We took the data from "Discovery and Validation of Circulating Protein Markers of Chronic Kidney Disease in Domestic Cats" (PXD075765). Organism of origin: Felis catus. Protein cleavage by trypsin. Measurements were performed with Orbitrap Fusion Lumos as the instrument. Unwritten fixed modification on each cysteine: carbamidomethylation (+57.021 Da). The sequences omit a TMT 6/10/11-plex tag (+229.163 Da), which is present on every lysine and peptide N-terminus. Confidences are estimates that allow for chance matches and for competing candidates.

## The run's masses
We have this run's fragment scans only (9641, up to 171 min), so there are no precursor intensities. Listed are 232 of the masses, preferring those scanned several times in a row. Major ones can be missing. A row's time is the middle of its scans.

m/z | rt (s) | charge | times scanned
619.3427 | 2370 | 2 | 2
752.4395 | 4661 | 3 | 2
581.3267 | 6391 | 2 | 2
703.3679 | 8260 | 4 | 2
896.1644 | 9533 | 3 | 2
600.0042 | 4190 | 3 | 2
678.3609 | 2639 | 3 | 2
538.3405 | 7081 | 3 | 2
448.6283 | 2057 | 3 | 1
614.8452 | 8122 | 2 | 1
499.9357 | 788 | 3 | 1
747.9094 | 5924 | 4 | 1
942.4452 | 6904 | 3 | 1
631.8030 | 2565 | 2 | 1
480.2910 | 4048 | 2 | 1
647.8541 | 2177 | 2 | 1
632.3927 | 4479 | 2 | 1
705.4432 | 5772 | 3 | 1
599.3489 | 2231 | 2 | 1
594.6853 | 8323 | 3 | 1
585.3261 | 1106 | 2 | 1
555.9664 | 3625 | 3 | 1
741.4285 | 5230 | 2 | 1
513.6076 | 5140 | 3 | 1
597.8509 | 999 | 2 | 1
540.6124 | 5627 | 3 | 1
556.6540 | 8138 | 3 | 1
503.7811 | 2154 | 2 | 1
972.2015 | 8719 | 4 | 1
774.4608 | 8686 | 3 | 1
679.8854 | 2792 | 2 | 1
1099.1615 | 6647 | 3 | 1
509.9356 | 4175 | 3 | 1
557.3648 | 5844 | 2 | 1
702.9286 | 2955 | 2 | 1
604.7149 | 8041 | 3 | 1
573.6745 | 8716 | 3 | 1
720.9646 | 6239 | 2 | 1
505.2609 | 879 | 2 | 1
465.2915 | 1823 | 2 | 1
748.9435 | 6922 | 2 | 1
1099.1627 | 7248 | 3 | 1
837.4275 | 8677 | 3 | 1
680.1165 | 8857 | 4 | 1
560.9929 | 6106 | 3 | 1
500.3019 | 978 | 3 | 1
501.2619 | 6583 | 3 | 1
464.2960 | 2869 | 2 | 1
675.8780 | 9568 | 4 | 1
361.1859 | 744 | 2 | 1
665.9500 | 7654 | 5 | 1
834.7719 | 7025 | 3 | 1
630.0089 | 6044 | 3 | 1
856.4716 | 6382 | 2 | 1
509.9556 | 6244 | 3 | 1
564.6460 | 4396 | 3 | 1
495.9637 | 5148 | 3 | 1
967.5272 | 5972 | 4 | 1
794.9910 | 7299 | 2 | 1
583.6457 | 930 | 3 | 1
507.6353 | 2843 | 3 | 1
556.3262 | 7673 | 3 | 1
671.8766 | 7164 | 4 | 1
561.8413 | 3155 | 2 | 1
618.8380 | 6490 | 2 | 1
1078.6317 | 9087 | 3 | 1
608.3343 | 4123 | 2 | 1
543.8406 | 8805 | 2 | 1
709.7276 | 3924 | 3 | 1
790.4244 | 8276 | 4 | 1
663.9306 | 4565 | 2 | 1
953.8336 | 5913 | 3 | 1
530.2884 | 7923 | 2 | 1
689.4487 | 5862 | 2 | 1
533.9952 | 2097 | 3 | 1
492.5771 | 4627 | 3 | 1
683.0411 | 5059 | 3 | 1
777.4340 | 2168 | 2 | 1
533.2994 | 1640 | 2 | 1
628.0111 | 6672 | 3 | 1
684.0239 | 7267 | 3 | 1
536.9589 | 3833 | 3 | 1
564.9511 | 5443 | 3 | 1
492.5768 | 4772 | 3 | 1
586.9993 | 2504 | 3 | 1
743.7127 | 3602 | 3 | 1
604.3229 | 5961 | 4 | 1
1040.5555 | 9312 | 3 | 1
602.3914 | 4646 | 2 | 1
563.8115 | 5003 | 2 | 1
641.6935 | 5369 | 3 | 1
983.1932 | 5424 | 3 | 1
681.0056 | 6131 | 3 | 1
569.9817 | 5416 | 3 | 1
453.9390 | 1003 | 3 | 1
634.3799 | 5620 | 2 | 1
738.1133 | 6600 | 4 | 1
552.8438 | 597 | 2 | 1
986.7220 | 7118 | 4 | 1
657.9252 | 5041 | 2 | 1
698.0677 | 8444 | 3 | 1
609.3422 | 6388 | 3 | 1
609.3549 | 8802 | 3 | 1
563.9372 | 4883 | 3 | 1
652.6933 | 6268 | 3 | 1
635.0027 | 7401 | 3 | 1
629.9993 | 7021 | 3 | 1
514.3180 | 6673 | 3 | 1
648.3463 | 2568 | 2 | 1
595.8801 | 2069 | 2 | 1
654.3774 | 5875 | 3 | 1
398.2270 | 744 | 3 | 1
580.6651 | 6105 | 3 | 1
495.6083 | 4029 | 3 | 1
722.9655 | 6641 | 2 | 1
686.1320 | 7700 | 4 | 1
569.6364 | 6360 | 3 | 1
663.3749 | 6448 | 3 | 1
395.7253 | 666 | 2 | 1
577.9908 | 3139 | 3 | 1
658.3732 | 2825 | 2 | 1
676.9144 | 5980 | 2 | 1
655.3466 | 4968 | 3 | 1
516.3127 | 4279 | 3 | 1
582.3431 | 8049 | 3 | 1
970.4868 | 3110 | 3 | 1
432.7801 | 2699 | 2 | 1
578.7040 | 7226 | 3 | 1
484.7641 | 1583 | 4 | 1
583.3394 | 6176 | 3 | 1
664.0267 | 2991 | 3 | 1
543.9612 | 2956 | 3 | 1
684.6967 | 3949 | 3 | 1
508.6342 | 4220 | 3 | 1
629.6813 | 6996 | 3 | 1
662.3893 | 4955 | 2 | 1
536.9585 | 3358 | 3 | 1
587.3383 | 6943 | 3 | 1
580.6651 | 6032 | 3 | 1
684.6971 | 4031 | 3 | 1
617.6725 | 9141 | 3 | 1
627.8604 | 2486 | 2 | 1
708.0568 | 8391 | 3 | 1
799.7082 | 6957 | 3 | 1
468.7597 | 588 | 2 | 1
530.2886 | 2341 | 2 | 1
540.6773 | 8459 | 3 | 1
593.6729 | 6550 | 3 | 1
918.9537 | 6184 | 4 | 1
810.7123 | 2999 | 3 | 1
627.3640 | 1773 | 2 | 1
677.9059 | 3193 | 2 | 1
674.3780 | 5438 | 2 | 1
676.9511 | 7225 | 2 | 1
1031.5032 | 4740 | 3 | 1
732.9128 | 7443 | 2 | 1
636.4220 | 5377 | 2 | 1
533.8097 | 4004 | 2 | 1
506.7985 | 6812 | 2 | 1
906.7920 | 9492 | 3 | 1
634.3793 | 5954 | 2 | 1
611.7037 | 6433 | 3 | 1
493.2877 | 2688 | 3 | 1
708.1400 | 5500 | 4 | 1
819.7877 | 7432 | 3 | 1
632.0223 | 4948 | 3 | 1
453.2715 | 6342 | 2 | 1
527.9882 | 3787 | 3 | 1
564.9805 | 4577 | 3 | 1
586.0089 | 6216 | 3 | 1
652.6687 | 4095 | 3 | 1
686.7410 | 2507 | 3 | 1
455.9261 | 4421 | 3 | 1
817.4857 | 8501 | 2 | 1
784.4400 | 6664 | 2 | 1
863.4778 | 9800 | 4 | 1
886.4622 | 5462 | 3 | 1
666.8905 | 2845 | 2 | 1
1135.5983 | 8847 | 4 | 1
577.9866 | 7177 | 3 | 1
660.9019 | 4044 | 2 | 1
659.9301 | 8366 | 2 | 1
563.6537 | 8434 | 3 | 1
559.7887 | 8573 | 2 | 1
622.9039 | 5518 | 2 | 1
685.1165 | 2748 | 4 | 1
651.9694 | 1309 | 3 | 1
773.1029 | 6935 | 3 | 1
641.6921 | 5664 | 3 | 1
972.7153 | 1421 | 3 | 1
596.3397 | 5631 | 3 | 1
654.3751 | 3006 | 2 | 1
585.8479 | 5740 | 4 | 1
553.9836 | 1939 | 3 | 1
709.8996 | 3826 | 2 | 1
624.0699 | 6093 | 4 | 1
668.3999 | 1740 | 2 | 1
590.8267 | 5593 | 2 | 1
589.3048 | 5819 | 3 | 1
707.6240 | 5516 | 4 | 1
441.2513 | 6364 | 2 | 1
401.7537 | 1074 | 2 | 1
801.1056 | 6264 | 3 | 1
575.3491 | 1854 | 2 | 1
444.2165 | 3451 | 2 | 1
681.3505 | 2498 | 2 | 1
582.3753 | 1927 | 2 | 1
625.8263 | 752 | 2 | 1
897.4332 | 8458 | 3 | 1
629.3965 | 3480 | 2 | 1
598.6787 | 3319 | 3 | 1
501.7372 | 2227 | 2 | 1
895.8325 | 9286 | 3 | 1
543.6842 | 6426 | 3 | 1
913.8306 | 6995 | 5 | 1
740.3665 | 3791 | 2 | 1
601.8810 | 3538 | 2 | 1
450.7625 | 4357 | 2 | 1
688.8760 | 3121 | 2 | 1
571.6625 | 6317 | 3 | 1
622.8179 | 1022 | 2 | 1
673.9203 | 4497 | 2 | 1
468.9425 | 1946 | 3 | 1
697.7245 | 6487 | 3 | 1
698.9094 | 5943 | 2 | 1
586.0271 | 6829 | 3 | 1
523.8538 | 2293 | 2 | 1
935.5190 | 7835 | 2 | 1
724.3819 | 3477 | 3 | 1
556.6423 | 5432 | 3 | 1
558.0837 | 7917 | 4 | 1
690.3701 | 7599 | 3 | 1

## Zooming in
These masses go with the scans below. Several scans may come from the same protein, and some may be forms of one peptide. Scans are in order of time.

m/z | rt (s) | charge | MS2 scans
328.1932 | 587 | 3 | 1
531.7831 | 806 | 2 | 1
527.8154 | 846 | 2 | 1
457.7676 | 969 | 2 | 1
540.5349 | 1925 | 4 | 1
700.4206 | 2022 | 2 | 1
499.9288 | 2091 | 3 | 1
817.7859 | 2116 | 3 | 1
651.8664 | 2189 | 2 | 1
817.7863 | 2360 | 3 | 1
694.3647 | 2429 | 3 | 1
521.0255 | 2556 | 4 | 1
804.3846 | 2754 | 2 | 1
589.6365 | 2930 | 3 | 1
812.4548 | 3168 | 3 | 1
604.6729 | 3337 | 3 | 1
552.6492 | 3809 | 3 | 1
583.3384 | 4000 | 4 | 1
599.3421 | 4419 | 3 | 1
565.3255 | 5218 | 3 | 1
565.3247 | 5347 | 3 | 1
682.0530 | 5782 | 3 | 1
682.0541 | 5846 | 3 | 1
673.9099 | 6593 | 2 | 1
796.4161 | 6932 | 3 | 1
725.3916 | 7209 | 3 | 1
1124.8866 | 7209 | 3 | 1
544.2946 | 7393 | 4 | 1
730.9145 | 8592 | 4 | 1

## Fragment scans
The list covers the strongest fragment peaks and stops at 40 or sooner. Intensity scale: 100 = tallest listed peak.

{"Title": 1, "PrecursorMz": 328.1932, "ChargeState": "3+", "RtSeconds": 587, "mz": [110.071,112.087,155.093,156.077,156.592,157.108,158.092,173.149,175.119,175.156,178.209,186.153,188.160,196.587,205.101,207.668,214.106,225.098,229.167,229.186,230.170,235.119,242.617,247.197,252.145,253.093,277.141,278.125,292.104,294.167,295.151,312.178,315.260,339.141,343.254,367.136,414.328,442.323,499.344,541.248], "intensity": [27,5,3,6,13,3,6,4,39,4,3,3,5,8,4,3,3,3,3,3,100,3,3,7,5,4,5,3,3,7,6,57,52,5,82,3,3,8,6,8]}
Possible identities:
- LVGGDHR [high]
Protein: SRCR domain-containing protein (PRSS12, A0ABI7X0T3)
Labelled peaks:
| m/z | ion |
|---|---|
| 175.119 | y1 |
| 312.178 | y2 |
| 156.592 | y2++ |
| 214.106 | y3++ |
| 242.617 | y4++ |
| 541.248 | y5 |
| 343.254 | b1 |
| 442.323 | b2 |
| 499.344 | b3 |
| 157.108 | y1-H2O |
| 158.092 | y1-NH3 |
| 294.167 | y2-H2O |
| 295.151 | y2-NH3 |
| 205.101 | y3-H2O++ |
| 315.260 | a1 |
| 414.328 | a2 |
| 225.098 | int. DH-CO |
| 253.093 | int. DH |
| 367.136 | int. GGDH |
| 110.071 | Imm-H |
| 112.087 | Imm-R-NH3 |
| 230.170 | whole tag |

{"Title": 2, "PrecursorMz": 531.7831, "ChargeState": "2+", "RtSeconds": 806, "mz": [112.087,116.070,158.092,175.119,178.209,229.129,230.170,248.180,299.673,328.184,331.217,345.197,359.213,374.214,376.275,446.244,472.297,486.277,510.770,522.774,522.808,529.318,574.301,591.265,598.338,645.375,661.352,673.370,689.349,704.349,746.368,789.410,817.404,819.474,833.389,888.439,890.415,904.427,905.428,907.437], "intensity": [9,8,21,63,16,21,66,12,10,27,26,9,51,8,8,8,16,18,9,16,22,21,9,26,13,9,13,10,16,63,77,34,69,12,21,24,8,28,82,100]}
Possible identities:
- ELGCGAAR [high]
Protein: SRCR domain-containing protein (PRSS12, A0ABI7X0T3)
Labelled peaks:
| m/z | ion |
|---|---|
| 175.119 | y1 |
| 374.214 | y4 |
| 591.265 | y6 |
| 704.349 | y7 |
| 359.213 | b1 |
| 472.297 | b2 |
| 529.318 | b3 |
| 689.349 | b4 |
| 746.368 | b5 |
| 817.404 | b6 |
| 888.439 | b7 |
| 158.092 | y1-NH3 |
| 229.129 | y2-NH3 |
| 331.217 | a1 |
| 661.352 | a4 |
| 789.410 | a6 |
| 522.774 | prec-H2O++ |
| 112.087 | Imm-R-NH3 |
| 230.170 | whole tag |

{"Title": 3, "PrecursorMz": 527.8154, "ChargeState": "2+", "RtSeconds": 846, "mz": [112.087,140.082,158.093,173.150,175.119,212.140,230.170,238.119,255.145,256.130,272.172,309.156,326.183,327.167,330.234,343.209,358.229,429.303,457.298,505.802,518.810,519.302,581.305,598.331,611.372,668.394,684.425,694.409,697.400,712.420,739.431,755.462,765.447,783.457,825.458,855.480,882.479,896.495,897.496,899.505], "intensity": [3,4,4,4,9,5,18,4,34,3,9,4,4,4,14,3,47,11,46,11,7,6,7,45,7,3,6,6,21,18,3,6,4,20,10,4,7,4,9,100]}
Possible identities:
- QVPGTAPR [high]
Protein: Ig lambda variable (A0A291NH73)
Labelled peaks:
| m/z | ion |
|---|---|
| 175.119 | y1 |
| 272.172 | y2 |
| 343.209 | y3 |
| 598.331 | y6 |
| 697.400 | y7 |
| 358.229 | b1 |
| 457.298 | b2 |
| 611.372 | b4 |
| 712.420 | b5 |
| 783.457 | b6 |
| 158.093 | y1-NH3 |
| 255.145 | y2-NH3 |
| 326.183 | y3-NH3 |
| 581.305 | y6-NH3 |
| 694.409 | b5-H2O |
| 765.447 | b6-H2O |
| 330.234 | a1 |
| 429.303 | a2 |
| 684.425 | a5 |
| 755.462 | a6 |
| 518.810 | prec-H2O++ |
| 519.302 | prec-NH3++ |
| 238.119 | int. PGT-H2O |
| 256.130 | int. PGT |
| 327.167 | int. PGTA |
| 112.087 | Imm-R-NH3 |
| 230.170 | whole tag |

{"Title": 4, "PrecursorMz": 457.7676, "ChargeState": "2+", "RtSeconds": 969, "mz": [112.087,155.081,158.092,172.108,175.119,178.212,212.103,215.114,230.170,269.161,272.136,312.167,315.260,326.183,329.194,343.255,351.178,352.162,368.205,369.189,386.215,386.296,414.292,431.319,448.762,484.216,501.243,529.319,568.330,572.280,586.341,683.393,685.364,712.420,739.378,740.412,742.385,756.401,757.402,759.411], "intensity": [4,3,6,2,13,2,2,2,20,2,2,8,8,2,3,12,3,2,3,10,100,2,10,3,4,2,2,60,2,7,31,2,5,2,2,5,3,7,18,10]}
Possible identities:
- LADGPGR [high]
Protein: SRCR domain-containing protein (PRSS12, A0ABI7X0T3)
Labelled peaks:
| m/z | ion |
|---|---|
| 175.119 | y1 |
| 329.194 | y3 |
| 386.215 | y4 |
| 501.243 | y5 |
| 572.280 | y6 |
| 343.255 | b1 |
| 414.292 | b2 |
| 529.319 | b3 |
| 586.341 | b4 |
| 683.393 | b5 |
| 740.412 | b6 |
| 158.092 | y1-NH3 |
| 215.114 | y2-NH3 |
| 312.167 | y3-NH3 |
| 368.205 | y4-H2O |
| 369.189 | y4-NH3 |
| 484.216 | y5-NH3 |
| 568.330 | b4-H2O |
| 315.260 | a1 |
| 386.296 | a2 |
| 712.420 | a6 |
| 448.762 | prec-H2O++ |
| 155.081 | int. GP |
| 212.103 | int. GPG |
| 112.087 | Imm-R-NH3 |
| 230.170 | whole tag |

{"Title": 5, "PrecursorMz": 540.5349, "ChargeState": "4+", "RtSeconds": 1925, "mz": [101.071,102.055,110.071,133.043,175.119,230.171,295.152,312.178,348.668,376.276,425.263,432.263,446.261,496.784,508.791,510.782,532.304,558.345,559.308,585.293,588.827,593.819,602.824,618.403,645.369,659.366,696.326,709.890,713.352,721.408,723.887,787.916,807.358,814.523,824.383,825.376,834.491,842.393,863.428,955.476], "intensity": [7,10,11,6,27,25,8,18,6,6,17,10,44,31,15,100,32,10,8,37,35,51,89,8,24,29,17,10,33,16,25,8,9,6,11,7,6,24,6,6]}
Possible identities:
- CSGKEPSLEQCLHR [high]
Protein: SRCR domain-containing protein (PRSS12, A0ABI7X0T3)
Labelled peaks:
| m/z | ion |
|---|---|
| 175.119 | y1 |
| 312.178 | y2 |
| 425.263 | y3 |
| 585.293 | y4 |
| 713.352 | y5 |
| 842.393 | y6 |
| 955.476 | y7 |
| 446.261 | b4++ |
| 510.782 | b5++ |
| 559.308 | b6++ |
| 602.824 | b7++ |
| 659.366 | b8++ |
| 723.887 | b9++ |
| 787.916 | b10++ |
| 295.152 | y2-NH3 |
| 696.326 | y5-NH3 |
| 348.668 | y5-NH3++ |
| 824.383 | y6-H2O |
| 825.376 | y6-NH3 |
| 593.819 | b7-H2O++ |
| 101.071 | Imm-Q |
| 102.055 | Imm-E |
| 110.071 | Imm-H |
| 133.043 | Imm-C(cam) |
| 230.171 | whole tag |

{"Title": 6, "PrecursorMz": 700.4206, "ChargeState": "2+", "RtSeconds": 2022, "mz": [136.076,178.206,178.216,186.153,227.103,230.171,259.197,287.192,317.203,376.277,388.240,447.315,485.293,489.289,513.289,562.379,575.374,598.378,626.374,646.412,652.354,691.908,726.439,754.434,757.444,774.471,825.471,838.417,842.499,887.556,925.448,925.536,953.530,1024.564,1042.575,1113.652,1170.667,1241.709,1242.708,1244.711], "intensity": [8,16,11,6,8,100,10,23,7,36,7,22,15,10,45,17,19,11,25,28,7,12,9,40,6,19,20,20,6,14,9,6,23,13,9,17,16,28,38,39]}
Possible identities:
- GPELQAQAK [high]
Protein: Apolipoprotein A-II (APOA2, A0ABI7XX38)
Labelled peaks:
| m/z | ion |
|---|---|
| 376.277 | y1 |
| 447.315 | y2 |
| 575.374 | y3 |
| 646.412 | y4 |
| 774.471 | y5 |
| 887.556 | y6 |
| 1113.652 | y8 |
| 287.192 | b1 |
| 513.289 | b3 |
| 626.374 | b4 |
| 754.434 | b5 |
| 825.471 | b6 |
| 953.530 | b7 |
| 1024.564 | b8 |
| 757.444 | y5-NH3 |
| 259.197 | a1 |
| 485.293 | a3 |
| 598.378 | a4 |
| 726.439 | a5 |
| 925.536 | a7 |
| 691.908 | prec-NH3++ |
| 227.103 | int. PE |
| 230.171 | whole tag |

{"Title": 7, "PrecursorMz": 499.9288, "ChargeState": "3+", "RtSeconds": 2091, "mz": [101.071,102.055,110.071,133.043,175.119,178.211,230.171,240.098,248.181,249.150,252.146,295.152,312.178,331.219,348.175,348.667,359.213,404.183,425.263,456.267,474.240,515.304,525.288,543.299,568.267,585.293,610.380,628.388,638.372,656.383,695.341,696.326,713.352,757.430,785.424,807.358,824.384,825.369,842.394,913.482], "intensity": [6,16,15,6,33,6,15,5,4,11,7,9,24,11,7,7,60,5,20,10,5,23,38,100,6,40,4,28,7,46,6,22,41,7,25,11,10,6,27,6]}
Compared with scan 5, the neutral mass is about 661.35 Da lighter. Recurring here: scan 5's y1, y2, y3, y4, y5 and y6.
Possible identities:
- EPSLEQCLHR [high]
Protein: SRCR domain-containing protein (PRSS12, A0ABI7X0T3)
Labelled peaks:
| m/z | ion |
|---|---|
| 175.119 | y1 |
| 312.178 | y2 |
| 425.263 | y3 |
| 585.293 | y4 |
| 713.352 | y5 |
| 842.394 | y6 |
| 348.175 | y8+++ |
| 359.213 | b1 |
| 456.267 | b2 |
| 543.299 | b3 |
| 656.383 | b4 |
| 785.424 | b5 |
| 913.482 | b6 |
| 295.152 | y2-NH3 |
| 568.267 | y4-NH3 |
| 696.326 | y5-NH3 |
| 348.667 | y5-NH3++ |
| 824.384 | y6-H2O |
| 825.369 | y6-NH3 |
| 525.288 | b3-H2O |
| 638.372 | b4-H2O |
| 331.219 | a1 |
| 515.304 | a3 |
| 628.388 | a4 |
| 757.430 | a5 |
| 101.071 | Imm-Q |
| 102.055 | Imm-E |
| 110.071 | Imm-H |
| 133.043 | Imm-C(cam) |
| 230.171 | whole tag |

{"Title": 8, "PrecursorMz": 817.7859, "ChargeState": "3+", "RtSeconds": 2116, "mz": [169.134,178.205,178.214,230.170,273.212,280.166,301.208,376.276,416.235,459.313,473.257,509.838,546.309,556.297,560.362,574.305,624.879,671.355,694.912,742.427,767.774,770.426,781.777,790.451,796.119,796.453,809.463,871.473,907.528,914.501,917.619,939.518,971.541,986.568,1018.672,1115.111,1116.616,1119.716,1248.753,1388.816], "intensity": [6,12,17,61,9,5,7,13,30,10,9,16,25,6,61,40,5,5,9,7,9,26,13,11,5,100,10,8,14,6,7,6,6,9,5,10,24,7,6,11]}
Possible identities:
- ADGTPVTQGM[+15.9949]ETTKPSK [high]
Protein: a variant or close relative of Ig-like domain-containing protein (A0ABI7XR57)
Labelled peaks:
| m/z | ion |
|---|---|
| 376.276 | y1 |
| 560.362 | y3 |
| 917.619 | y4 |
| 459.313 | y4++ |
| 1018.672 | y5 |
| 509.838 | y5++ |
| 1119.716 | y6 |
| 1248.753 | y7 |
| 624.879 | y7++ |
| 939.518 | y13++ |
| 301.208 | b1 |
| 416.235 | b2 |
| 473.257 | b3 |
| 574.305 | b4 |
| 671.355 | b5 |
| 770.426 | b6 |
| 871.473 | b7 |
| 1388.816 | y9-CH4SO |
| 907.528 | y13-CH4SO++ |
| 556.297 | b4-H2O |
| 273.212 | a1 |
| 546.309 | a4 |
| 742.427 | a6 |
| 796.453 | prec-CH4SO+++ |
| 230.170 | whole tag |

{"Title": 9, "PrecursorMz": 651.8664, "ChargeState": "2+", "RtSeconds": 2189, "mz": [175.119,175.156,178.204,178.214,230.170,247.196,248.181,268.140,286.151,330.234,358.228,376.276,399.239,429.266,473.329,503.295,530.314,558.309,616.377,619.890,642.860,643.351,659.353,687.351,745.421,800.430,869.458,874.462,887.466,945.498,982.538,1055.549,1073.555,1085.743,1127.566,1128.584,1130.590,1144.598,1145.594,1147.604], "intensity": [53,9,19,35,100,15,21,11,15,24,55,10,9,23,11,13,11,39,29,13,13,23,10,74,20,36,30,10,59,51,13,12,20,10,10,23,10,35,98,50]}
Possible identities:
- QAEELSLQR [high]
Protein: Apolipoprotein A-II (APOA2, A0ABI7XX38)
Labelled peaks:
| m/z | ion |
|---|---|
| 175.119 | y1 |
| 503.295 | y4 |
| 616.377 | y5 |
| 745.421 | y6 |
| 874.462 | y7 |
| 945.498 | y8 |
| 358.228 | b1 |
| 429.266 | b2 |
| 558.309 | b3 |
| 687.351 | b4 |
| 800.430 | b5 |
| 887.466 | b6 |
| 286.151 | y2-NH3 |
| 399.239 | y3-NH3 |
| 869.458 | b6-H2O |
| 982.538 | b7-H2O |
| 330.234 | a1 |
| 530.314 | a3 |
| 659.353 | a4 |
| 642.860 | prec-H2O++ |
| 643.351 | prec-NH3++ |
| 230.170 | whole tag |

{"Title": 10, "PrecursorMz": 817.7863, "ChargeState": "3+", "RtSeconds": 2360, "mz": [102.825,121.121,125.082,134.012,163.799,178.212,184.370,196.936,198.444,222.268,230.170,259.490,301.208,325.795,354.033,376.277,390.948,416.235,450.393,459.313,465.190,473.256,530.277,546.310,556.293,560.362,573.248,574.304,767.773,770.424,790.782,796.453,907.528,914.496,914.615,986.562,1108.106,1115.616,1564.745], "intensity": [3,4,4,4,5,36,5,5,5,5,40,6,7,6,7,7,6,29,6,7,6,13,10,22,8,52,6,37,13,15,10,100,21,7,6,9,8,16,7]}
The same precursor as scan 8, but 4 min later. The peaks in common include that scan's b1, b2, b3, b4, b6, y1, y3 and y4++.
Possible identities:
- ADGTPVTQGM[+15.9949]ETTKPSK [high]
Protein: a variant or close relative of Ig-like domain-containing protein (A0ABI7XR57)
Labelled peaks:
| m/z | ion |
|---|---|
| 376.277 | y1 |
| 560.362 | y3 |
| 459.313 | y4++ |
| 301.208 | b1 |
| 416.235 | b2 |
| 473.256 | b3 |
| 574.304 | b4 |
| 770.424 | b6 |
| 556.293 | b4-H2O |
| 546.310 | a4 |
| 796.453 | prec-CH4SO+++ |
| 230.170 | whole tag |

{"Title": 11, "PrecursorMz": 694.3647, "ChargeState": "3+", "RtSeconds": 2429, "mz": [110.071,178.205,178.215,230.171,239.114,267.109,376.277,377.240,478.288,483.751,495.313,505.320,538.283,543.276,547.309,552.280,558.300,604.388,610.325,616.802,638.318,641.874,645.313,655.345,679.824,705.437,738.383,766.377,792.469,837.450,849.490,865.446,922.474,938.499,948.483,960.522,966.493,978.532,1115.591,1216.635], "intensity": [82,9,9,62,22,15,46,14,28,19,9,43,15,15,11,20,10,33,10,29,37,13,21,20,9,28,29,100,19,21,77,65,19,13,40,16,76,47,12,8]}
Possible identities:
- FTCQVTHEGSTVEK [high]
Protein: Ig-like domain-containing protein (A0ABI7XR57)
Labelled peaks:
| m/z | ion |
|---|---|
| 376.277 | y1 |
| 505.320 | y2 |
| 604.388 | y3 |
| 705.437 | y4 |
| 792.469 | y5 |
| 849.490 | y6 |
| 978.532 | y7 |
| 1115.591 | y8 |
| 558.300 | y8++ |
| 1216.635 | y9 |
| 377.240 | b1 |
| 478.288 | b2 |
| 638.318 | b3 |
| 766.377 | b4 |
| 865.446 | b5 |
| 966.493 | b6 |
| 552.280 | b7++ |
| 616.802 | b8++ |
| 645.313 | b9++ |
| 960.522 | y7-H2O |
| 948.483 | b6-H2O |
| 543.276 | b7-H2O++ |
| 679.824 | b10-H2O++ |
| 610.325 | a3 |
| 738.383 | a4 |
| 837.450 | a5 |
| 938.499 | a6 |
| 239.114 | int. TH |
| 267.109 | int. HE |
| 110.071 | Imm-H |
| 230.171 | whole tag |

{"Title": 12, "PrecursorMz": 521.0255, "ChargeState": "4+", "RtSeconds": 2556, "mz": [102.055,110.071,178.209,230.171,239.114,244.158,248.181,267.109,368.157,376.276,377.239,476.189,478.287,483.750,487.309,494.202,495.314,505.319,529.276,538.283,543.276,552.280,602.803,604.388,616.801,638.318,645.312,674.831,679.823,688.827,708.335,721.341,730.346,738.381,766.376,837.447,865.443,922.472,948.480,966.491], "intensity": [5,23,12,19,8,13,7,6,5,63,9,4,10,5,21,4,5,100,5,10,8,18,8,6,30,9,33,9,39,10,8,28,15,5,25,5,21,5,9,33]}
The same neutral mass as scan 11, in a different charge state, but 2 min later. Shared peaks include scan 11's b5, b6, b7++, b8++, b9++, y1, y2 and y3.
Possible identities:
- FTCQVTHEGSTVEK [high]
Protein: Ig-like domain-containing protein (A0ABI7XR57)
Labelled peaks:
| m/z | ion |
|---|---|
| 376.276 | y1 |
| 505.319 | y2 |
| 604.388 | y3 |
| 377.239 | b1 |
| 478.287 | b2 |
| 638.318 | b3 |
| 766.376 | b4 |
| 865.443 | b5 |
| 966.491 | b6 |
| 552.280 | b7++ |
| 616.801 | b8++ |
| 645.312 | b9++ |
| 688.827 | b10++ |
| 487.309 | y2-H2O |
| 244.158 | y2-H2O++ |
| 948.480 | b6-H2O |
| 543.276 | b7-H2O++ |
| 679.823 | b10-H2O++ |
| 730.346 | b11-H2O++ |
| 738.381 | a4 |
| 837.447 | a5 |
| 239.114 | int. TH |
| 267.109 | int. HE |
| 368.157 | int. THE |
| 102.055 | Imm-E |
| 110.071 | Imm-H |
| 230.171 | whole tag |

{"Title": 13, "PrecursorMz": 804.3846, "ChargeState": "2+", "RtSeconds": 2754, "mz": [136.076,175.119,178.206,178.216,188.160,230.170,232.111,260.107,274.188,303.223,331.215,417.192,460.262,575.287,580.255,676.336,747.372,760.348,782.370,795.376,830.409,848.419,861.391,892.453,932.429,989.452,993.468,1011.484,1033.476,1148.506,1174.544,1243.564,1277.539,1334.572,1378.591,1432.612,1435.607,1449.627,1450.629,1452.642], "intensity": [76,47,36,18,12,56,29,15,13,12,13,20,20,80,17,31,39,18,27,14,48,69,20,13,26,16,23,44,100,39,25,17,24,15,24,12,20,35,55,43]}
Possible identities:
- TEDTATYYCVR [high]
Protein: IgH variable region (A0A291NGX9)
Labelled peaks:
| m/z | ion |
|---|---|
| 175.119 | y1 |
| 274.188 | y2 |
| 760.348 | y5 |
| 861.391 | y6 |
| 932.429 | y7 |
| 1033.476 | y8 |
| 1148.506 | y9 |
| 1277.539 | y10 |
| 331.215 | b1 |
| 460.262 | b2 |
| 575.287 | b3 |
| 676.336 | b4 |
| 747.372 | b5 |
| 848.419 | b6 |
| 1011.484 | b7 |
| 1174.544 | b8 |
| 1334.572 | b9 |
| 417.192 | y3-NH3 |
| 580.255 | y4-NH3 |
| 830.409 | b6-H2O |
| 993.468 | b7-H2O |
| 303.223 | a1 |
| 795.376 | prec-H2O++ |
| 232.111 | int. CV-CO |
| 260.107 | int. CV |
| 136.076 | Imm-Y |
| 230.170 | whole tag |

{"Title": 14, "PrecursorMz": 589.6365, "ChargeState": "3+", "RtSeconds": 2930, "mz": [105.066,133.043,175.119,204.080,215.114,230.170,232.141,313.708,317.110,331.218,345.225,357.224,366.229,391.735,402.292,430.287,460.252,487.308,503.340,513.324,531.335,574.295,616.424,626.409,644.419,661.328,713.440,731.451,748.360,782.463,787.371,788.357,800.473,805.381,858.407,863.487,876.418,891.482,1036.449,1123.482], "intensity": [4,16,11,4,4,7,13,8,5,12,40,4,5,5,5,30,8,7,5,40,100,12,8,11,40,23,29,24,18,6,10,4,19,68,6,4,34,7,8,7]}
Possible identities:
- TVTISCAGSSNDIGR [high]
Protein: Ig lambda variable (A0A291NHA0)
Labelled peaks:
| m/z | ion |
|---|---|
| 175.119 | y1 |
| 232.141 | y2 |
| 345.225 | y3 |
| 460.252 | y4 |
| 574.295 | y5 |
| 661.328 | y6 |
| 748.360 | y7 |
| 805.381 | y8 |
| 876.418 | y9 |
| 1036.449 | y10 |
| 1123.482 | y11 |
| 331.218 | b1 |
| 430.287 | b2 |
| 531.335 | b3 |
| 644.419 | b4 |
| 731.451 | b5 |
| 891.482 | b6 |
| 215.114 | y2-NH3 |
| 787.371 | y8-H2O |
| 788.357 | y8-NH3 |
| 858.407 | y9-H2O |
| 513.324 | b3-H2O |
| 626.409 | b4-H2O |
| 713.440 | b5-H2O |
| 402.292 | a2 |
| 503.340 | a3 |
| 616.424 | a4 |
| 863.487 | a6 |
| 317.110 | int. SND |
| 133.043 | Imm-C(cam) |
| 230.170 | whole tag |

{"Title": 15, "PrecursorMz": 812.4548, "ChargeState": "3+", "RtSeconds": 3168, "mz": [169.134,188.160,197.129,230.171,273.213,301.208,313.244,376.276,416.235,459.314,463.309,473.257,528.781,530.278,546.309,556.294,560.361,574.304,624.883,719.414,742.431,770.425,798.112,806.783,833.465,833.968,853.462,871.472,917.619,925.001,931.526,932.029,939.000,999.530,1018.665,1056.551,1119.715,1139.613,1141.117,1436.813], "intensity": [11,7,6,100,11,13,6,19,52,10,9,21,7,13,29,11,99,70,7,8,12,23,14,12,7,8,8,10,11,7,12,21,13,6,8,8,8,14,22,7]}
Compared with scan 8, the neutral mass is about 15.99 Da lighter. The peaks in common include that scan's b7, y1, y3, y4, y4++, y5, y6 and y7++. Shifted by that mass, divided by the ion's charge: that scan's y13++ to 931.526.
Possible identities:
- ADGTPVTQGMETTKPSK [high]
Protein: a variant or close relative of Ig-like domain-containing protein (A0ABI7XR57)
Labelled peaks:
| m/z | ion |
|---|---|
| 376.276 | y1 |
| 463.309 | y2 |
| 560.361 | y3 |
| 917.619 | y4 |
| 459.314 | y4++ |
| 1018.665 | y5 |
| 1119.715 | y6 |
| 624.883 | y7++ |
| 1436.813 | y9 |
| 833.465 | y11++ |
| 931.526 | y13++ |
| 301.208 | b1 |
| 416.235 | b2 |
| 473.257 | b3 |
| 574.304 | b4 |
| 770.425 | b6 |
| 871.472 | b7 |
| 999.530 | b8 |
| 1056.551 | b9 |
| 556.294 | b4-H2O |
| 853.462 | b7-H2O |
| 273.213 | a1 |
| 546.309 | a4 |
| 742.431 | a6 |
| 806.783 | prec-NH3+++ |
| 169.134 | int. PV-CO |
| 197.129 | int. PV |
| 230.171 | whole tag |
| 833.968 | y11++ M+1 |
| 932.029 | y13++ M+1 |

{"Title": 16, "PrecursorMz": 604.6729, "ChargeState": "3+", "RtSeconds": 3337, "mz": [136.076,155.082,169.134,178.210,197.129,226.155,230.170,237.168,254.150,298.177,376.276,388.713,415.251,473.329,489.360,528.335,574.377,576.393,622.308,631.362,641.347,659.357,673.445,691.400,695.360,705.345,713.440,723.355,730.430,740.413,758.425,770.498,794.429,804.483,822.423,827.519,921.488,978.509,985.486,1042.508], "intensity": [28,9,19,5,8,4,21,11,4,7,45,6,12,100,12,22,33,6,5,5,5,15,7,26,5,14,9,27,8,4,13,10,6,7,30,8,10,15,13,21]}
Possible identities:
- TM[+15.9949]SGTVYGPVTPK [high]
Protein: SRCR domain-containing protein (PRSS12, A0ABI7X0T3)
Labelled peaks:
| m/z | ion |
|---|---|
| 376.276 | y1 |
| 473.329 | y2 |
| 237.168 | y2++ |
| 574.377 | y3 |
| 673.445 | y4 |
| 770.498 | y5 |
| 827.519 | y6 |
| 622.308 | b4 |
| 723.355 | b5 |
| 822.423 | b6 |
| 985.486 | b7 |
| 1042.508 | b8 |
| 659.357 | b5-CH4SO |
| 705.345 | b5-H2O |
| 758.425 | b6-CH4SO |
| 921.488 | b7-CH4SO |
| 978.509 | b8-CH4SO |
| 695.360 | a5 |
| 794.429 | a6 |
| 155.082 | int. GP |
| 169.134 | int. PV-CO |
| 197.129 | int. PV |
| 254.150 | int. GPV |
| 298.177 | int. PVT |
| 136.076 | Imm-Y |
| 230.170 | whole tag |

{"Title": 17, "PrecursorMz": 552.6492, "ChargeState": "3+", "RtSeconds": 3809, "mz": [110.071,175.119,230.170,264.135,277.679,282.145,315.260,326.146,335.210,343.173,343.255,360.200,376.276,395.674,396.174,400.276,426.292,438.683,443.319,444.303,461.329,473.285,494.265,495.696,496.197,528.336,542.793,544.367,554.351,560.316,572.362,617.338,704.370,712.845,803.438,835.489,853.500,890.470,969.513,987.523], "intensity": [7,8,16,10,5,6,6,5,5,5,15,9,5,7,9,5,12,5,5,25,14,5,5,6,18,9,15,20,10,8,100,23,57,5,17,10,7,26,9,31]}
Possible identities:
- LTQPPSVSGSLGQR [high]
Protein: Ig lambda variable (A0A291NH73)
Labelled peaks:
| m/z | ion |
|---|---|
| 175.119 | y1 |
| 360.200 | y3 |
| 473.285 | y4 |
| 560.316 | y5 |
| 617.338 | y6 |
| 704.370 | y7 |
| 803.438 | y8 |
| 890.470 | y9 |
| 987.523 | y10 |
| 494.265 | y10++ |
| 542.793 | y11++ |
| 343.255 | b1 |
| 444.303 | b2 |
| 572.362 | b3 |
| 853.500 | b6 |
| 343.173 | y3-NH3 |
| 969.513 | y10-H2O |
| 426.292 | b2-H2O |
| 554.351 | b3-H2O |
| 835.489 | b6-H2O |
| 315.260 | a1 |
| 544.367 | a3 |
| 264.135 | int. PPS-H2O |
| 282.145 | int. PPS |
| 230.170 | whole tag |

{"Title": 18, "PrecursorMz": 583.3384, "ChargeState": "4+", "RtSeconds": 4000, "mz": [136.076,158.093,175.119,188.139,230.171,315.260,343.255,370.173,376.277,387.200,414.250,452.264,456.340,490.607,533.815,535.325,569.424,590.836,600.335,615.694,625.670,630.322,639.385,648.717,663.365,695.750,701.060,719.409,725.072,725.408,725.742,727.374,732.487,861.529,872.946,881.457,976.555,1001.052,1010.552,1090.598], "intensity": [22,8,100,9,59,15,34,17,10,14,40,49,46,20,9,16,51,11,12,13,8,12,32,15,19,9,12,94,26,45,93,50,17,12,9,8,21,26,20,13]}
Possible identities:
- LLIYEN[+0.9840]NKRPSGVPDR [medium]
- LLIYENN[+0.9840]KRPSGVPDR [very low]
Protein: Ig lambda variable (A0A291NH73)
Labelled peaks (top candidate):
| m/z | ion |
|---|---|
| 175.119 | y1 |
| 387.200 | y3 |
| 630.322 | y6 |
| 727.374 | y7 |
| 414.250 | y9+++ |
| 452.264 | y10+++ |
| 490.607 | y11+++ |
| 881.457 | y13++ |
| 625.670 | y14+++ |
| 663.365 | y15+++ |
| 343.255 | b1 |
| 456.340 | b2 |
| 569.424 | b3 |
| 732.487 | b4 |
| 861.529 | b5 |
| 976.555 | b6 |
| 1090.598 | b7 |
| 535.325 | b9+++ |
| 615.694 | b12+++ |
| 648.717 | b13+++ |
| 719.409 | b15+++ |
| 158.093 | y1-NH3 |
| 370.173 | y3-NH3 |
| 872.946 | y13-NH3++ |
| 315.260 | a1 |
| 136.076 | Imm-Y |
| 230.171 | whole tag |

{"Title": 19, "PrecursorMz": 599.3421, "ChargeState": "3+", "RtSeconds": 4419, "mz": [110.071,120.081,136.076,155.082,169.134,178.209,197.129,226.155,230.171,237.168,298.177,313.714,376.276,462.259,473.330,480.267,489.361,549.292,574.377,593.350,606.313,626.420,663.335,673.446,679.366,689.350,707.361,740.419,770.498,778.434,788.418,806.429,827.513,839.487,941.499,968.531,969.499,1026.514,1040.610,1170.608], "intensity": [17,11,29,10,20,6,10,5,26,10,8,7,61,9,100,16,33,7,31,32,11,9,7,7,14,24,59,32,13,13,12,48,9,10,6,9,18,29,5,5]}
Compared with scan 16, the neutral mass is about 15.99 Da lighter. Recurring here: that scan's y1, y2, y2++, y3, y4, y5 and y6. Moved by the same mass: that scan's b4 to 606.313, b5 to 707.361, b6 to 806.429, b7 to 969.499, b8 to 1026.514.
Possible identities:
- TMSGTVYGPVTPK [high]
Protein: SRCR domain-containing protein (PRSS12, A0ABI7X0T3)
Labelled peaks:
| m/z | ion |
|---|---|
| 376.276 | y1 |
| 473.330 | y2 |
| 237.168 | y2++ |
| 574.377 | y3 |
| 673.446 | y4 |
| 770.498 | y5 |
| 827.513 | y6 |
| 462.259 | b2 |
| 549.292 | b3 |
| 606.313 | b4 |
| 707.361 | b5 |
| 806.429 | b6 |
| 969.499 | b7 |
| 1026.514 | b8 |
| 689.350 | b5-H2O |
| 788.418 | b6-H2O |
| 679.366 | a5 |
| 778.434 | a6 |
| 941.499 | a7 |
| 155.082 | int. GP |
| 169.134 | int. PV-CO |
| 197.129 | int. PV |
| 298.177 | int. PVT |
| 136.076 | Imm-Y |
| 230.171 | whole tag |

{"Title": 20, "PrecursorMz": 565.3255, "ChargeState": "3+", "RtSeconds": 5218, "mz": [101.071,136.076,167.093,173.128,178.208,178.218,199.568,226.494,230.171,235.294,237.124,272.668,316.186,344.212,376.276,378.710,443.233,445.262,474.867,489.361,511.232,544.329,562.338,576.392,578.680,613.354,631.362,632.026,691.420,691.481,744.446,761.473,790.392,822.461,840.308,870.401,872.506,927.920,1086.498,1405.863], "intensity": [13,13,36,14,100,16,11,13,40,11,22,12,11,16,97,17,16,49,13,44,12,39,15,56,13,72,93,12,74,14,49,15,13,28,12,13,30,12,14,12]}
Possible identities:
- NTVSLQMDSLK [high]
Protein: IgH variable region (A0A291NGX9)
Labelled peaks:
| m/z | ion |
|---|---|
| 376.276 | y1 |
| 489.361 | y2 |
| 576.392 | y3 |
| 691.420 | y4 |
| 822.461 | y5 |
| 344.212 | b1 |
| 445.262 | b2 |
| 544.329 | b3 |
| 631.362 | b4 |
| 744.446 | b5 |
| 872.506 | b6 |
| 613.354 | b4-H2O |
| 101.071 | Imm-Q |
| 230.171 | whole tag |

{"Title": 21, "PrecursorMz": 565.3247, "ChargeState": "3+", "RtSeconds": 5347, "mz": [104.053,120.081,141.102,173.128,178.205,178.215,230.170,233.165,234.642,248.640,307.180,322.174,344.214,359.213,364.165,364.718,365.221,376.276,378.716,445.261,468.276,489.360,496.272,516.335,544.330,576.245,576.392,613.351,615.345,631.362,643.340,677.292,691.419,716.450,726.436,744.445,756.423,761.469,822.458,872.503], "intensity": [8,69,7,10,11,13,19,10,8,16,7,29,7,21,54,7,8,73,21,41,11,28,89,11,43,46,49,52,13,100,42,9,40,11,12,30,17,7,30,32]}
Same precursor as scan 20, but 2 min later. Shared peaks include scan 20's b4, b5, b6, y1, y2, y3, y4 and y5.
Possible identities:
- NTVSLQMDSLK [high]
Protein: IgH variable region (A0A291NGX9)
Labelled peaks:
| m/z | ion |
|---|---|
| 376.276 | y1 |
| 489.360 | y2 |
| 576.392 | y3 |
| 691.419 | y4 |
| 822.458 | y5 |
| 344.214 | b1 |
| 445.261 | b2 |
| 544.330 | b3 |
| 631.362 | b4 |
| 744.445 | b5 |
| 872.503 | b6 |
| 613.351 | b4-H2O |
| 726.436 | b5-H2O |
| 516.335 | a3 |
| 716.450 | a5 |
| 104.053 | Imm-M |
| 230.170 | whole tag |

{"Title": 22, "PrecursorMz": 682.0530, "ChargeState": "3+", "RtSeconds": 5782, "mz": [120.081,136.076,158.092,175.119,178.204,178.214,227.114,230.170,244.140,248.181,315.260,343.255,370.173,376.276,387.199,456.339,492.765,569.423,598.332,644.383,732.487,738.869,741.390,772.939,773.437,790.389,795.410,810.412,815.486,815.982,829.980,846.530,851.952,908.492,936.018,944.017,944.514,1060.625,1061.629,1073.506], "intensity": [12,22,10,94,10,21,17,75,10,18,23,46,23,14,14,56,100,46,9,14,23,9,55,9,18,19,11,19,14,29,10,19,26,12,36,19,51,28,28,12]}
Possible identities:
- LLIYNVN[+0.9840]SRPSGIPDR [high]
Protein: Ig lambda variable (A0A291NHA0)
Labelled peaks:
| m/z | ion |
|---|---|
| 175.119 | y1 |
| 387.199 | y3 |
| 741.390 | y7 |
| 492.765 | y9++ |
| 343.255 | b1 |
| 456.339 | b2 |
| 569.423 | b3 |
| 732.487 | b4 |
| 846.530 | b5 |
| 1060.625 | b7 |
| 772.939 | b12++ |
| 158.092 | y1-NH3 |
| 370.173 | y3-NH3 |
| 315.260 | a1 |
| 244.140 | int. SR |
| 136.076 | Imm-Y |
| 230.170 | whole tag |
| 1061.629 | b7 M+1 |

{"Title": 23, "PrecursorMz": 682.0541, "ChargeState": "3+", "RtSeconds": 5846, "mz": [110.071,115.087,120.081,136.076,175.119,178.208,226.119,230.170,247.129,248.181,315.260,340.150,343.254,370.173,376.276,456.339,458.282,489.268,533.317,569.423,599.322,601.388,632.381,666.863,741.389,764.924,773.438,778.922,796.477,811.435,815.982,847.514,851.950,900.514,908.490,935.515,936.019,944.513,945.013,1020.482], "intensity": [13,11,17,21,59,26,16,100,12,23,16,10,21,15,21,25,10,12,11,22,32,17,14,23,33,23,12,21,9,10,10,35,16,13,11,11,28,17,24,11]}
The same precursor as scan 22. A modification may sit on another residue here, which would move the fragments between the two sites. Recurring here: that scan's b1, b2, b3, y1 and y7.
Possible identities:
- LLIYN[+0.9840]VNSRPSGIPDR [medium]
Protein: Ig lambda variable (A0A291NHA0), if the peptide is right
Labelled peaks:
| m/z | ion |
|---|---|
| 175.119 | y1 |
| 741.389 | y7 |
| 599.322 | y11++ |
| 343.254 | b1 |
| 456.339 | b2 |
| 569.423 | b3 |
| 847.514 | b5 |
| 935.515 | b15++ |
| 370.173 | y3-NH3 |
| 315.260 | a1 |
| 136.076 | Imm-Y |
| 230.170 | whole tag |

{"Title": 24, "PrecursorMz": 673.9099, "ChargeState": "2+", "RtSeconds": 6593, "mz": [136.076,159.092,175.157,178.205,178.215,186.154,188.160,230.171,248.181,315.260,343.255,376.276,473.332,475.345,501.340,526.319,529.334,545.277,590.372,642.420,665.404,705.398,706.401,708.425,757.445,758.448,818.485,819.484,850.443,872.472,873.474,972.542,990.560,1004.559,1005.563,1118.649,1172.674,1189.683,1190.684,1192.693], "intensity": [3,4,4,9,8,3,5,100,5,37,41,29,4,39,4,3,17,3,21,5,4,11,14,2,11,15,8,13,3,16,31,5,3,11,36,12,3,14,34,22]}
Possible identities:
- IWLDDVK [high]
Protein: SRCR domain-containing protein (PRSS12, A0ABI7X0T3)
Labelled peaks:
| m/z | ion |
|---|---|
| 376.276 | y1 |
| 475.345 | y2 |
| 590.372 | y3 |
| 705.398 | y4 |
| 818.485 | y5 |
| 1004.559 | y6 |
| 343.255 | b1 |
| 529.334 | b2 |
| 642.420 | b3 |
| 757.445 | b4 |
| 872.472 | b5 |
| 315.260 | a1 |
| 501.340 | a2 |
| 159.092 | Imm-W |
| 230.171 | whole tag |

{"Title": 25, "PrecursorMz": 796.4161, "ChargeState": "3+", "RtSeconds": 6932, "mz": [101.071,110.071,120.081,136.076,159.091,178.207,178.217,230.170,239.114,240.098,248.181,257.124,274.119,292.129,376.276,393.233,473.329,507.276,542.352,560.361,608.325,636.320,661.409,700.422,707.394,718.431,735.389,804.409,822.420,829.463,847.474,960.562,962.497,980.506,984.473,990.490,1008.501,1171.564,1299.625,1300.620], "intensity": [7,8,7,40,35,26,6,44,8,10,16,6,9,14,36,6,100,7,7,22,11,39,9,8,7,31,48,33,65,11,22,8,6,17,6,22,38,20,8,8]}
Possible identities:
- YNEVSWYQQLEGTSPK [high]
Protein: Ig lambda variable (A0A291NHA0)
Labelled peaks:
| m/z | ion |
|---|---|
| 376.276 | y1 |
| 473.329 | y2 |
| 560.361 | y3 |
| 661.409 | y4 |
| 718.431 | y5 |
| 847.474 | y6 |
| 960.562 | y7 |
| 393.233 | b1 |
| 507.276 | b2 |
| 636.320 | b3 |
| 735.389 | b4 |
| 822.420 | b5 |
| 1008.501 | b6 |
| 1171.564 | b7 |
| 1299.625 | b8 |
| 542.352 | y3-H2O |
| 700.422 | y5-H2O |
| 829.463 | y6-H2O |
| 804.409 | b5-H2O |
| 990.490 | b6-H2O |
| 608.325 | a3 |
| 707.394 | a4 |
| 980.506 | a6 |
| 257.124 | int. QQ |
| 274.119 | int. SW |
| 292.129 | int. YQ |
| 101.071 | Imm-Q |
| 136.076 | Imm-Y |
| 159.091 | Imm-W |
| 230.170 | whole tag |
| 1300.620 | b8 M+1 |

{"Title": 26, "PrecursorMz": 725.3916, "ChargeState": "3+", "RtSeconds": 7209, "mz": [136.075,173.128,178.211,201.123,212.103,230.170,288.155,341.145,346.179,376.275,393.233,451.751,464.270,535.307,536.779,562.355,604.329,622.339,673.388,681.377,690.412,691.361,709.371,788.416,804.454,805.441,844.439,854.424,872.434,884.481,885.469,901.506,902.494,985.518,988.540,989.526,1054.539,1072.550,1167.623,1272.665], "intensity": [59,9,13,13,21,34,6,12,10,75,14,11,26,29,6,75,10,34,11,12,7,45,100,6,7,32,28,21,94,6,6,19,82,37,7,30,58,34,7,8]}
Possible identities:
- YAASSYLSLSPNEWK [high]
Protein: Ig-like domain-containing protein (A0ABI7XR57)
Labelled peaks:
| m/z | ion |
|---|---|
| 376.275 | y1 |
| 562.355 | y2 |
| 805.441 | y4 |
| 902.494 | y5 |
| 451.751 | y5++ |
| 989.526 | y6 |
| 393.233 | b1 |
| 464.270 | b2 |
| 535.307 | b3 |
| 622.339 | b4 |
| 709.371 | b5 |
| 872.434 | b6 |
| 985.518 | b7 |
| 1072.550 | b8 |
| 1272.665 | b10 |
| 673.388 | y3-H2O |
| 788.416 | y4-NH3 |
| 884.481 | y5-H2O |
| 885.469 | y5-NH3 |
| 604.329 | b4-H2O |
| 691.361 | b5-H2O |
| 854.424 | b6-H2O |
| 1054.539 | b8-H2O |
| 1167.623 | b9-H2O |
| 681.377 | a5 |
| 844.439 | a6 |
| 173.128 | int. LS-CO |
| 201.123 | int. LS |
| 212.103 | int. PN |
| 288.155 | int. SLS |
| 341.145 | int. PNE |
| 136.075 | Imm-Y |
| 230.170 | whole tag |

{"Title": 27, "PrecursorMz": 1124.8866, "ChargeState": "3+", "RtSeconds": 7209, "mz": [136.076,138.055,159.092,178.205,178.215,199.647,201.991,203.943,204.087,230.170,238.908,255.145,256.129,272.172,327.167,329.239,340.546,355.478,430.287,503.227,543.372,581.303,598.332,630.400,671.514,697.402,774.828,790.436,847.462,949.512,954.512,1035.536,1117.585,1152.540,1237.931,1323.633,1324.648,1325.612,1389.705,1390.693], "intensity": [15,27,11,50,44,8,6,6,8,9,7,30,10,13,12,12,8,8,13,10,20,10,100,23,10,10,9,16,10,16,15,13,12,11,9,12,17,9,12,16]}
Against scan 3, the neutral mass is about 2318.02 Da heavier. Recurring here: that scan's y2, y6 and y7.
Possible identities:
- VTISCTGSSSNIGGGNYVSWYQQVPGTAPR [fairly high]
Protein: a variant or close relative of Ig lambda variable (A0A291NH73)
Labelled peaks:
| m/z | ion |
|---|---|
| 272.172 | y2 |
| 598.332 | y6 |
| 697.402 | y7 |
| 1389.705 | y12 |
| 329.239 | b1 |
| 430.287 | b2 |
| 543.372 | b3 |
| 630.400 | b4 |
| 790.436 | b5 |
| 1035.536 | b8 |
| 1323.633 | b11 |
| 255.145 | y2-NH3 |
| 581.303 | y6-NH3 |
| 256.129 | int. PGT |
| 327.167 | int. PGTA |
| 136.076 | Imm-Y |
| 159.092 | Imm-W |
| 230.170 | whole tag |
| 1324.648 | b11 M+1 |

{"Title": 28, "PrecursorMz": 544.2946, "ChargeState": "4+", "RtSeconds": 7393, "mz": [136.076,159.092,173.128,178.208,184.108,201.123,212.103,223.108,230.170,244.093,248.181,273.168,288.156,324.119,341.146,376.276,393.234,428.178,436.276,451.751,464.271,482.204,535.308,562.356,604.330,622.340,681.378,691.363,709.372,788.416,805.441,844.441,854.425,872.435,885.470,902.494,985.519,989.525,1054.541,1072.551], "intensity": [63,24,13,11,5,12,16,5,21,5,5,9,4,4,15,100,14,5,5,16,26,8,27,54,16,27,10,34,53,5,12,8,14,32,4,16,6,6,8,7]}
The same neutral mass as scan 26, at another charge, but 3 min later. Shared peaks include scan 26's b7, b8, y1, y2, y4, y5, y5++ and y6.
Possible identities:
- YAASSYLSLSPNEWK [high]
Protein: Ig-like domain-containing protein (A0ABI7XR57)
Labelled peaks:
| m/z | ion |
|---|---|
| 376.276 | y1 |
| 562.356 | y2 |
| 805.441 | y4 |
| 902.494 | y5 |
| 451.751 | y5++ |
| 989.525 | y6 |
| 393.234 | b1 |
| 464.271 | b2 |
| 535.308 | b3 |
| 622.340 | b4 |
| 709.372 | b5 |
| 872.435 | b6 |
| 985.519 | b7 |
| 1072.551 | b8 |
| 273.168 | y2-NH3++ |
| 788.416 | y4-NH3 |
| 885.470 | y5-NH3 |
| 604.330 | b4-H2O |
| 691.363 | b5-H2O |
| 854.425 | b6-H2O |
| 1054.541 | b8-H2O |
| 436.276 | a2 |
| 681.378 | a5 |
| 844.441 | a6 |
| 173.128 | int. LS-CO |
| 184.108 | int. PN-CO |
| 201.123 | int. LS |
| 212.103 | int. PN |
| 244.093 | int. NE |
| 288.156 | int. SLS |
| 341.146 | int. PNE |
| 428.178 | int. SPNE |
| 136.076 | Imm-Y |
| 159.092 | Imm-W |
| 230.170 | whole tag |

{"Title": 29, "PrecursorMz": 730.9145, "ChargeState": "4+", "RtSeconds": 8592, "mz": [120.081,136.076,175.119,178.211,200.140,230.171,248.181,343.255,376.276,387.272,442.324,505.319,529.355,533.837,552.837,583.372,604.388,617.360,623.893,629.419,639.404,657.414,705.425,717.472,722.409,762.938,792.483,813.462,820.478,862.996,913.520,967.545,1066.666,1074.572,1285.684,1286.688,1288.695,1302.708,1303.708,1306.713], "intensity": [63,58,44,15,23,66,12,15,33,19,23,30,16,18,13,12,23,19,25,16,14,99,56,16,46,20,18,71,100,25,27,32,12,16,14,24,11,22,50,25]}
Possible identities:
- LVSQYFQTVTDYGKDLVEK [high]
Protein: Apolipoprotein A-II (APOA2, A0ABI7XX38)
Labelled peaks:
| m/z | ion |
|---|---|
| 376.276 | y1 |
| 505.319 | y2 |
| 604.388 | y3 |
| 717.472 | y4 |
| 623.893 | y7++ |
| 705.425 | y8++ |
| 762.938 | y9++ |
| 813.462 | y10++ |
| 862.996 | y11++ |
| 913.520 | y12++ |
| 343.255 | b1 |
| 442.324 | b2 |
| 529.355 | b3 |
| 657.414 | b4 |
| 820.478 | b5 |
| 967.545 | b6 |
| 639.404 | b4-H2O |
| 629.419 | a4 |
| 792.483 | a5 |
| 120.081 | Imm-F |
| 136.076 | Imm-Y |
| 230.171 | whole tag |

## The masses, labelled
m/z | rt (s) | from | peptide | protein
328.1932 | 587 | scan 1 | LVGGDHR | PRSS12
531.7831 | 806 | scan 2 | ELGCGAAR | PRSS12
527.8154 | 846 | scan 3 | QVPGTAPR | Ig lambda variable (A0A291NH73)
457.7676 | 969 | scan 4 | LADGPGR | PRSS12
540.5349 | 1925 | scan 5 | CSGKEPSLEQCLHR | PRSS12
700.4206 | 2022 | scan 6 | GPELQAQAK | APOA2
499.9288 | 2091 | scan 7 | EPSLEQCLHR | PRSS12
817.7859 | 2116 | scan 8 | ADGTPVTQGM[+15.9949]ETTKPSK | a variant or close relative of Ig-like domain-containing protein (A0ABI7XR57)
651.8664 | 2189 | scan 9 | QAEELSLQR | APOA2
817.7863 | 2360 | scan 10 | ADGTPVTQGM[+15.9949]ETTKPSK | a variant or close relative of Ig-like domain-containing protein (A0ABI7XR57)
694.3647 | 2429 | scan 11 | FTCQVTHEGSTVEK | Ig-like domain-containing protein (A0ABI7XR57)
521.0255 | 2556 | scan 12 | FTCQVTHEGSTVEK | Ig-like domain-containing protein (A0ABI7XR57)
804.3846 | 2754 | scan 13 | TEDTATYYCVR | IgH variable region (A0A291NGX9)
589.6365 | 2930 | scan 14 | TVTISCAGSSNDIGR | Ig lambda variable (A0A291NHA0)
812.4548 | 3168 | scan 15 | ADGTPVTQGMETTKPSK | a variant or close relative of Ig-like domain-containing protein (A0ABI7XR57)
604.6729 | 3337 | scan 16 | TM[+15.9949]SGTVYGPVTPK | PRSS12
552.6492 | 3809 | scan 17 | LTQPPSVSGSLGQR | Ig lambda variable (A0A291NH73)
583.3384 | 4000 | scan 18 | LLIYEN[+0.9840]NKRPSGVPDR (site uncertain) | Ig lambda variable (A0A291NH73)
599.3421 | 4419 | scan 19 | TMSGTVYGPVTPK | PRSS12
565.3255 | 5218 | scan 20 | NTVSLQMDSLK | IgH variable region (A0A291NGX9)
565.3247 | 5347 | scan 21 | NTVSLQMDSLK | IgH variable region (A0A291NGX9)
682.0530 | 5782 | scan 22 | LLIYNVN[+0.9840]SRPSGIPDR | Ig lambda variable (A0A291NHA0)
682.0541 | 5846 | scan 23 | LLIYN[+0.9840]VNSRPSGIPDR (uncertain) | Ig lambda variable (A0A291NHA0), if the peptide is right
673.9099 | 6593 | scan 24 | IWLDDVK | PRSS12
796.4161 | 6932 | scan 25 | YNEVSWYQQLEGTSPK | Ig lambda variable (A0A291NHA0)
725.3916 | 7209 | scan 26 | YAASSYLSLSPNEWK | Ig-like domain-containing protein (A0ABI7XR57)
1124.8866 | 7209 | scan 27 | VTISCTGSSSNIGGGNYVSWYQQVPGTAPR | a variant or close relative of Ig lambda variable (A0A291NH73)
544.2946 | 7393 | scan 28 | YAASSYLSLSPNEWK | Ig-like domain-containing protein (A0ABI7XR57)
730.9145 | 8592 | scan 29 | LVSQYFQTVTDYGKDLVEK | APOA2

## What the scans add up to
- Scans 1, 2, 4, 5, 7, 16, 19 and 24: 7 peptides of SRCR domain-containing protein (PRSS12, A0ABI7X0T3). These scans cover residues 67-73, 105-112, 230-242, 296-302 and 463-483 of its 523 residues.
- Scans 3, 17, 18 and 27: 4 peptides of Ig lambda variable (A0A291NH73) or of its close relatives.
- Scans 6, 9 and 29: 3 peptides of Apolipoprotein A-II (APOA2, A0ABI7XX38). These scans cover residues 24-51 and 54-62 of its 82 residues.
- Scans 8, 10, 11, 12, 15, 26 and 28: 3 peptides of Ig-like domain-containing protein (A0ABI7XR57) or of its close relatives.
- Scans 13, 20 and 21: 2 peptides of IgH variable region (A0A291NGX9). These scans cover residues 96-117 of its 165 residues.
- Scans 14, 22 and 25: 3 peptides of Ig lambda variable (A0A291NHA0). These scans cover residues 36-82 of its 191 residues. Scan 23 may belong here too.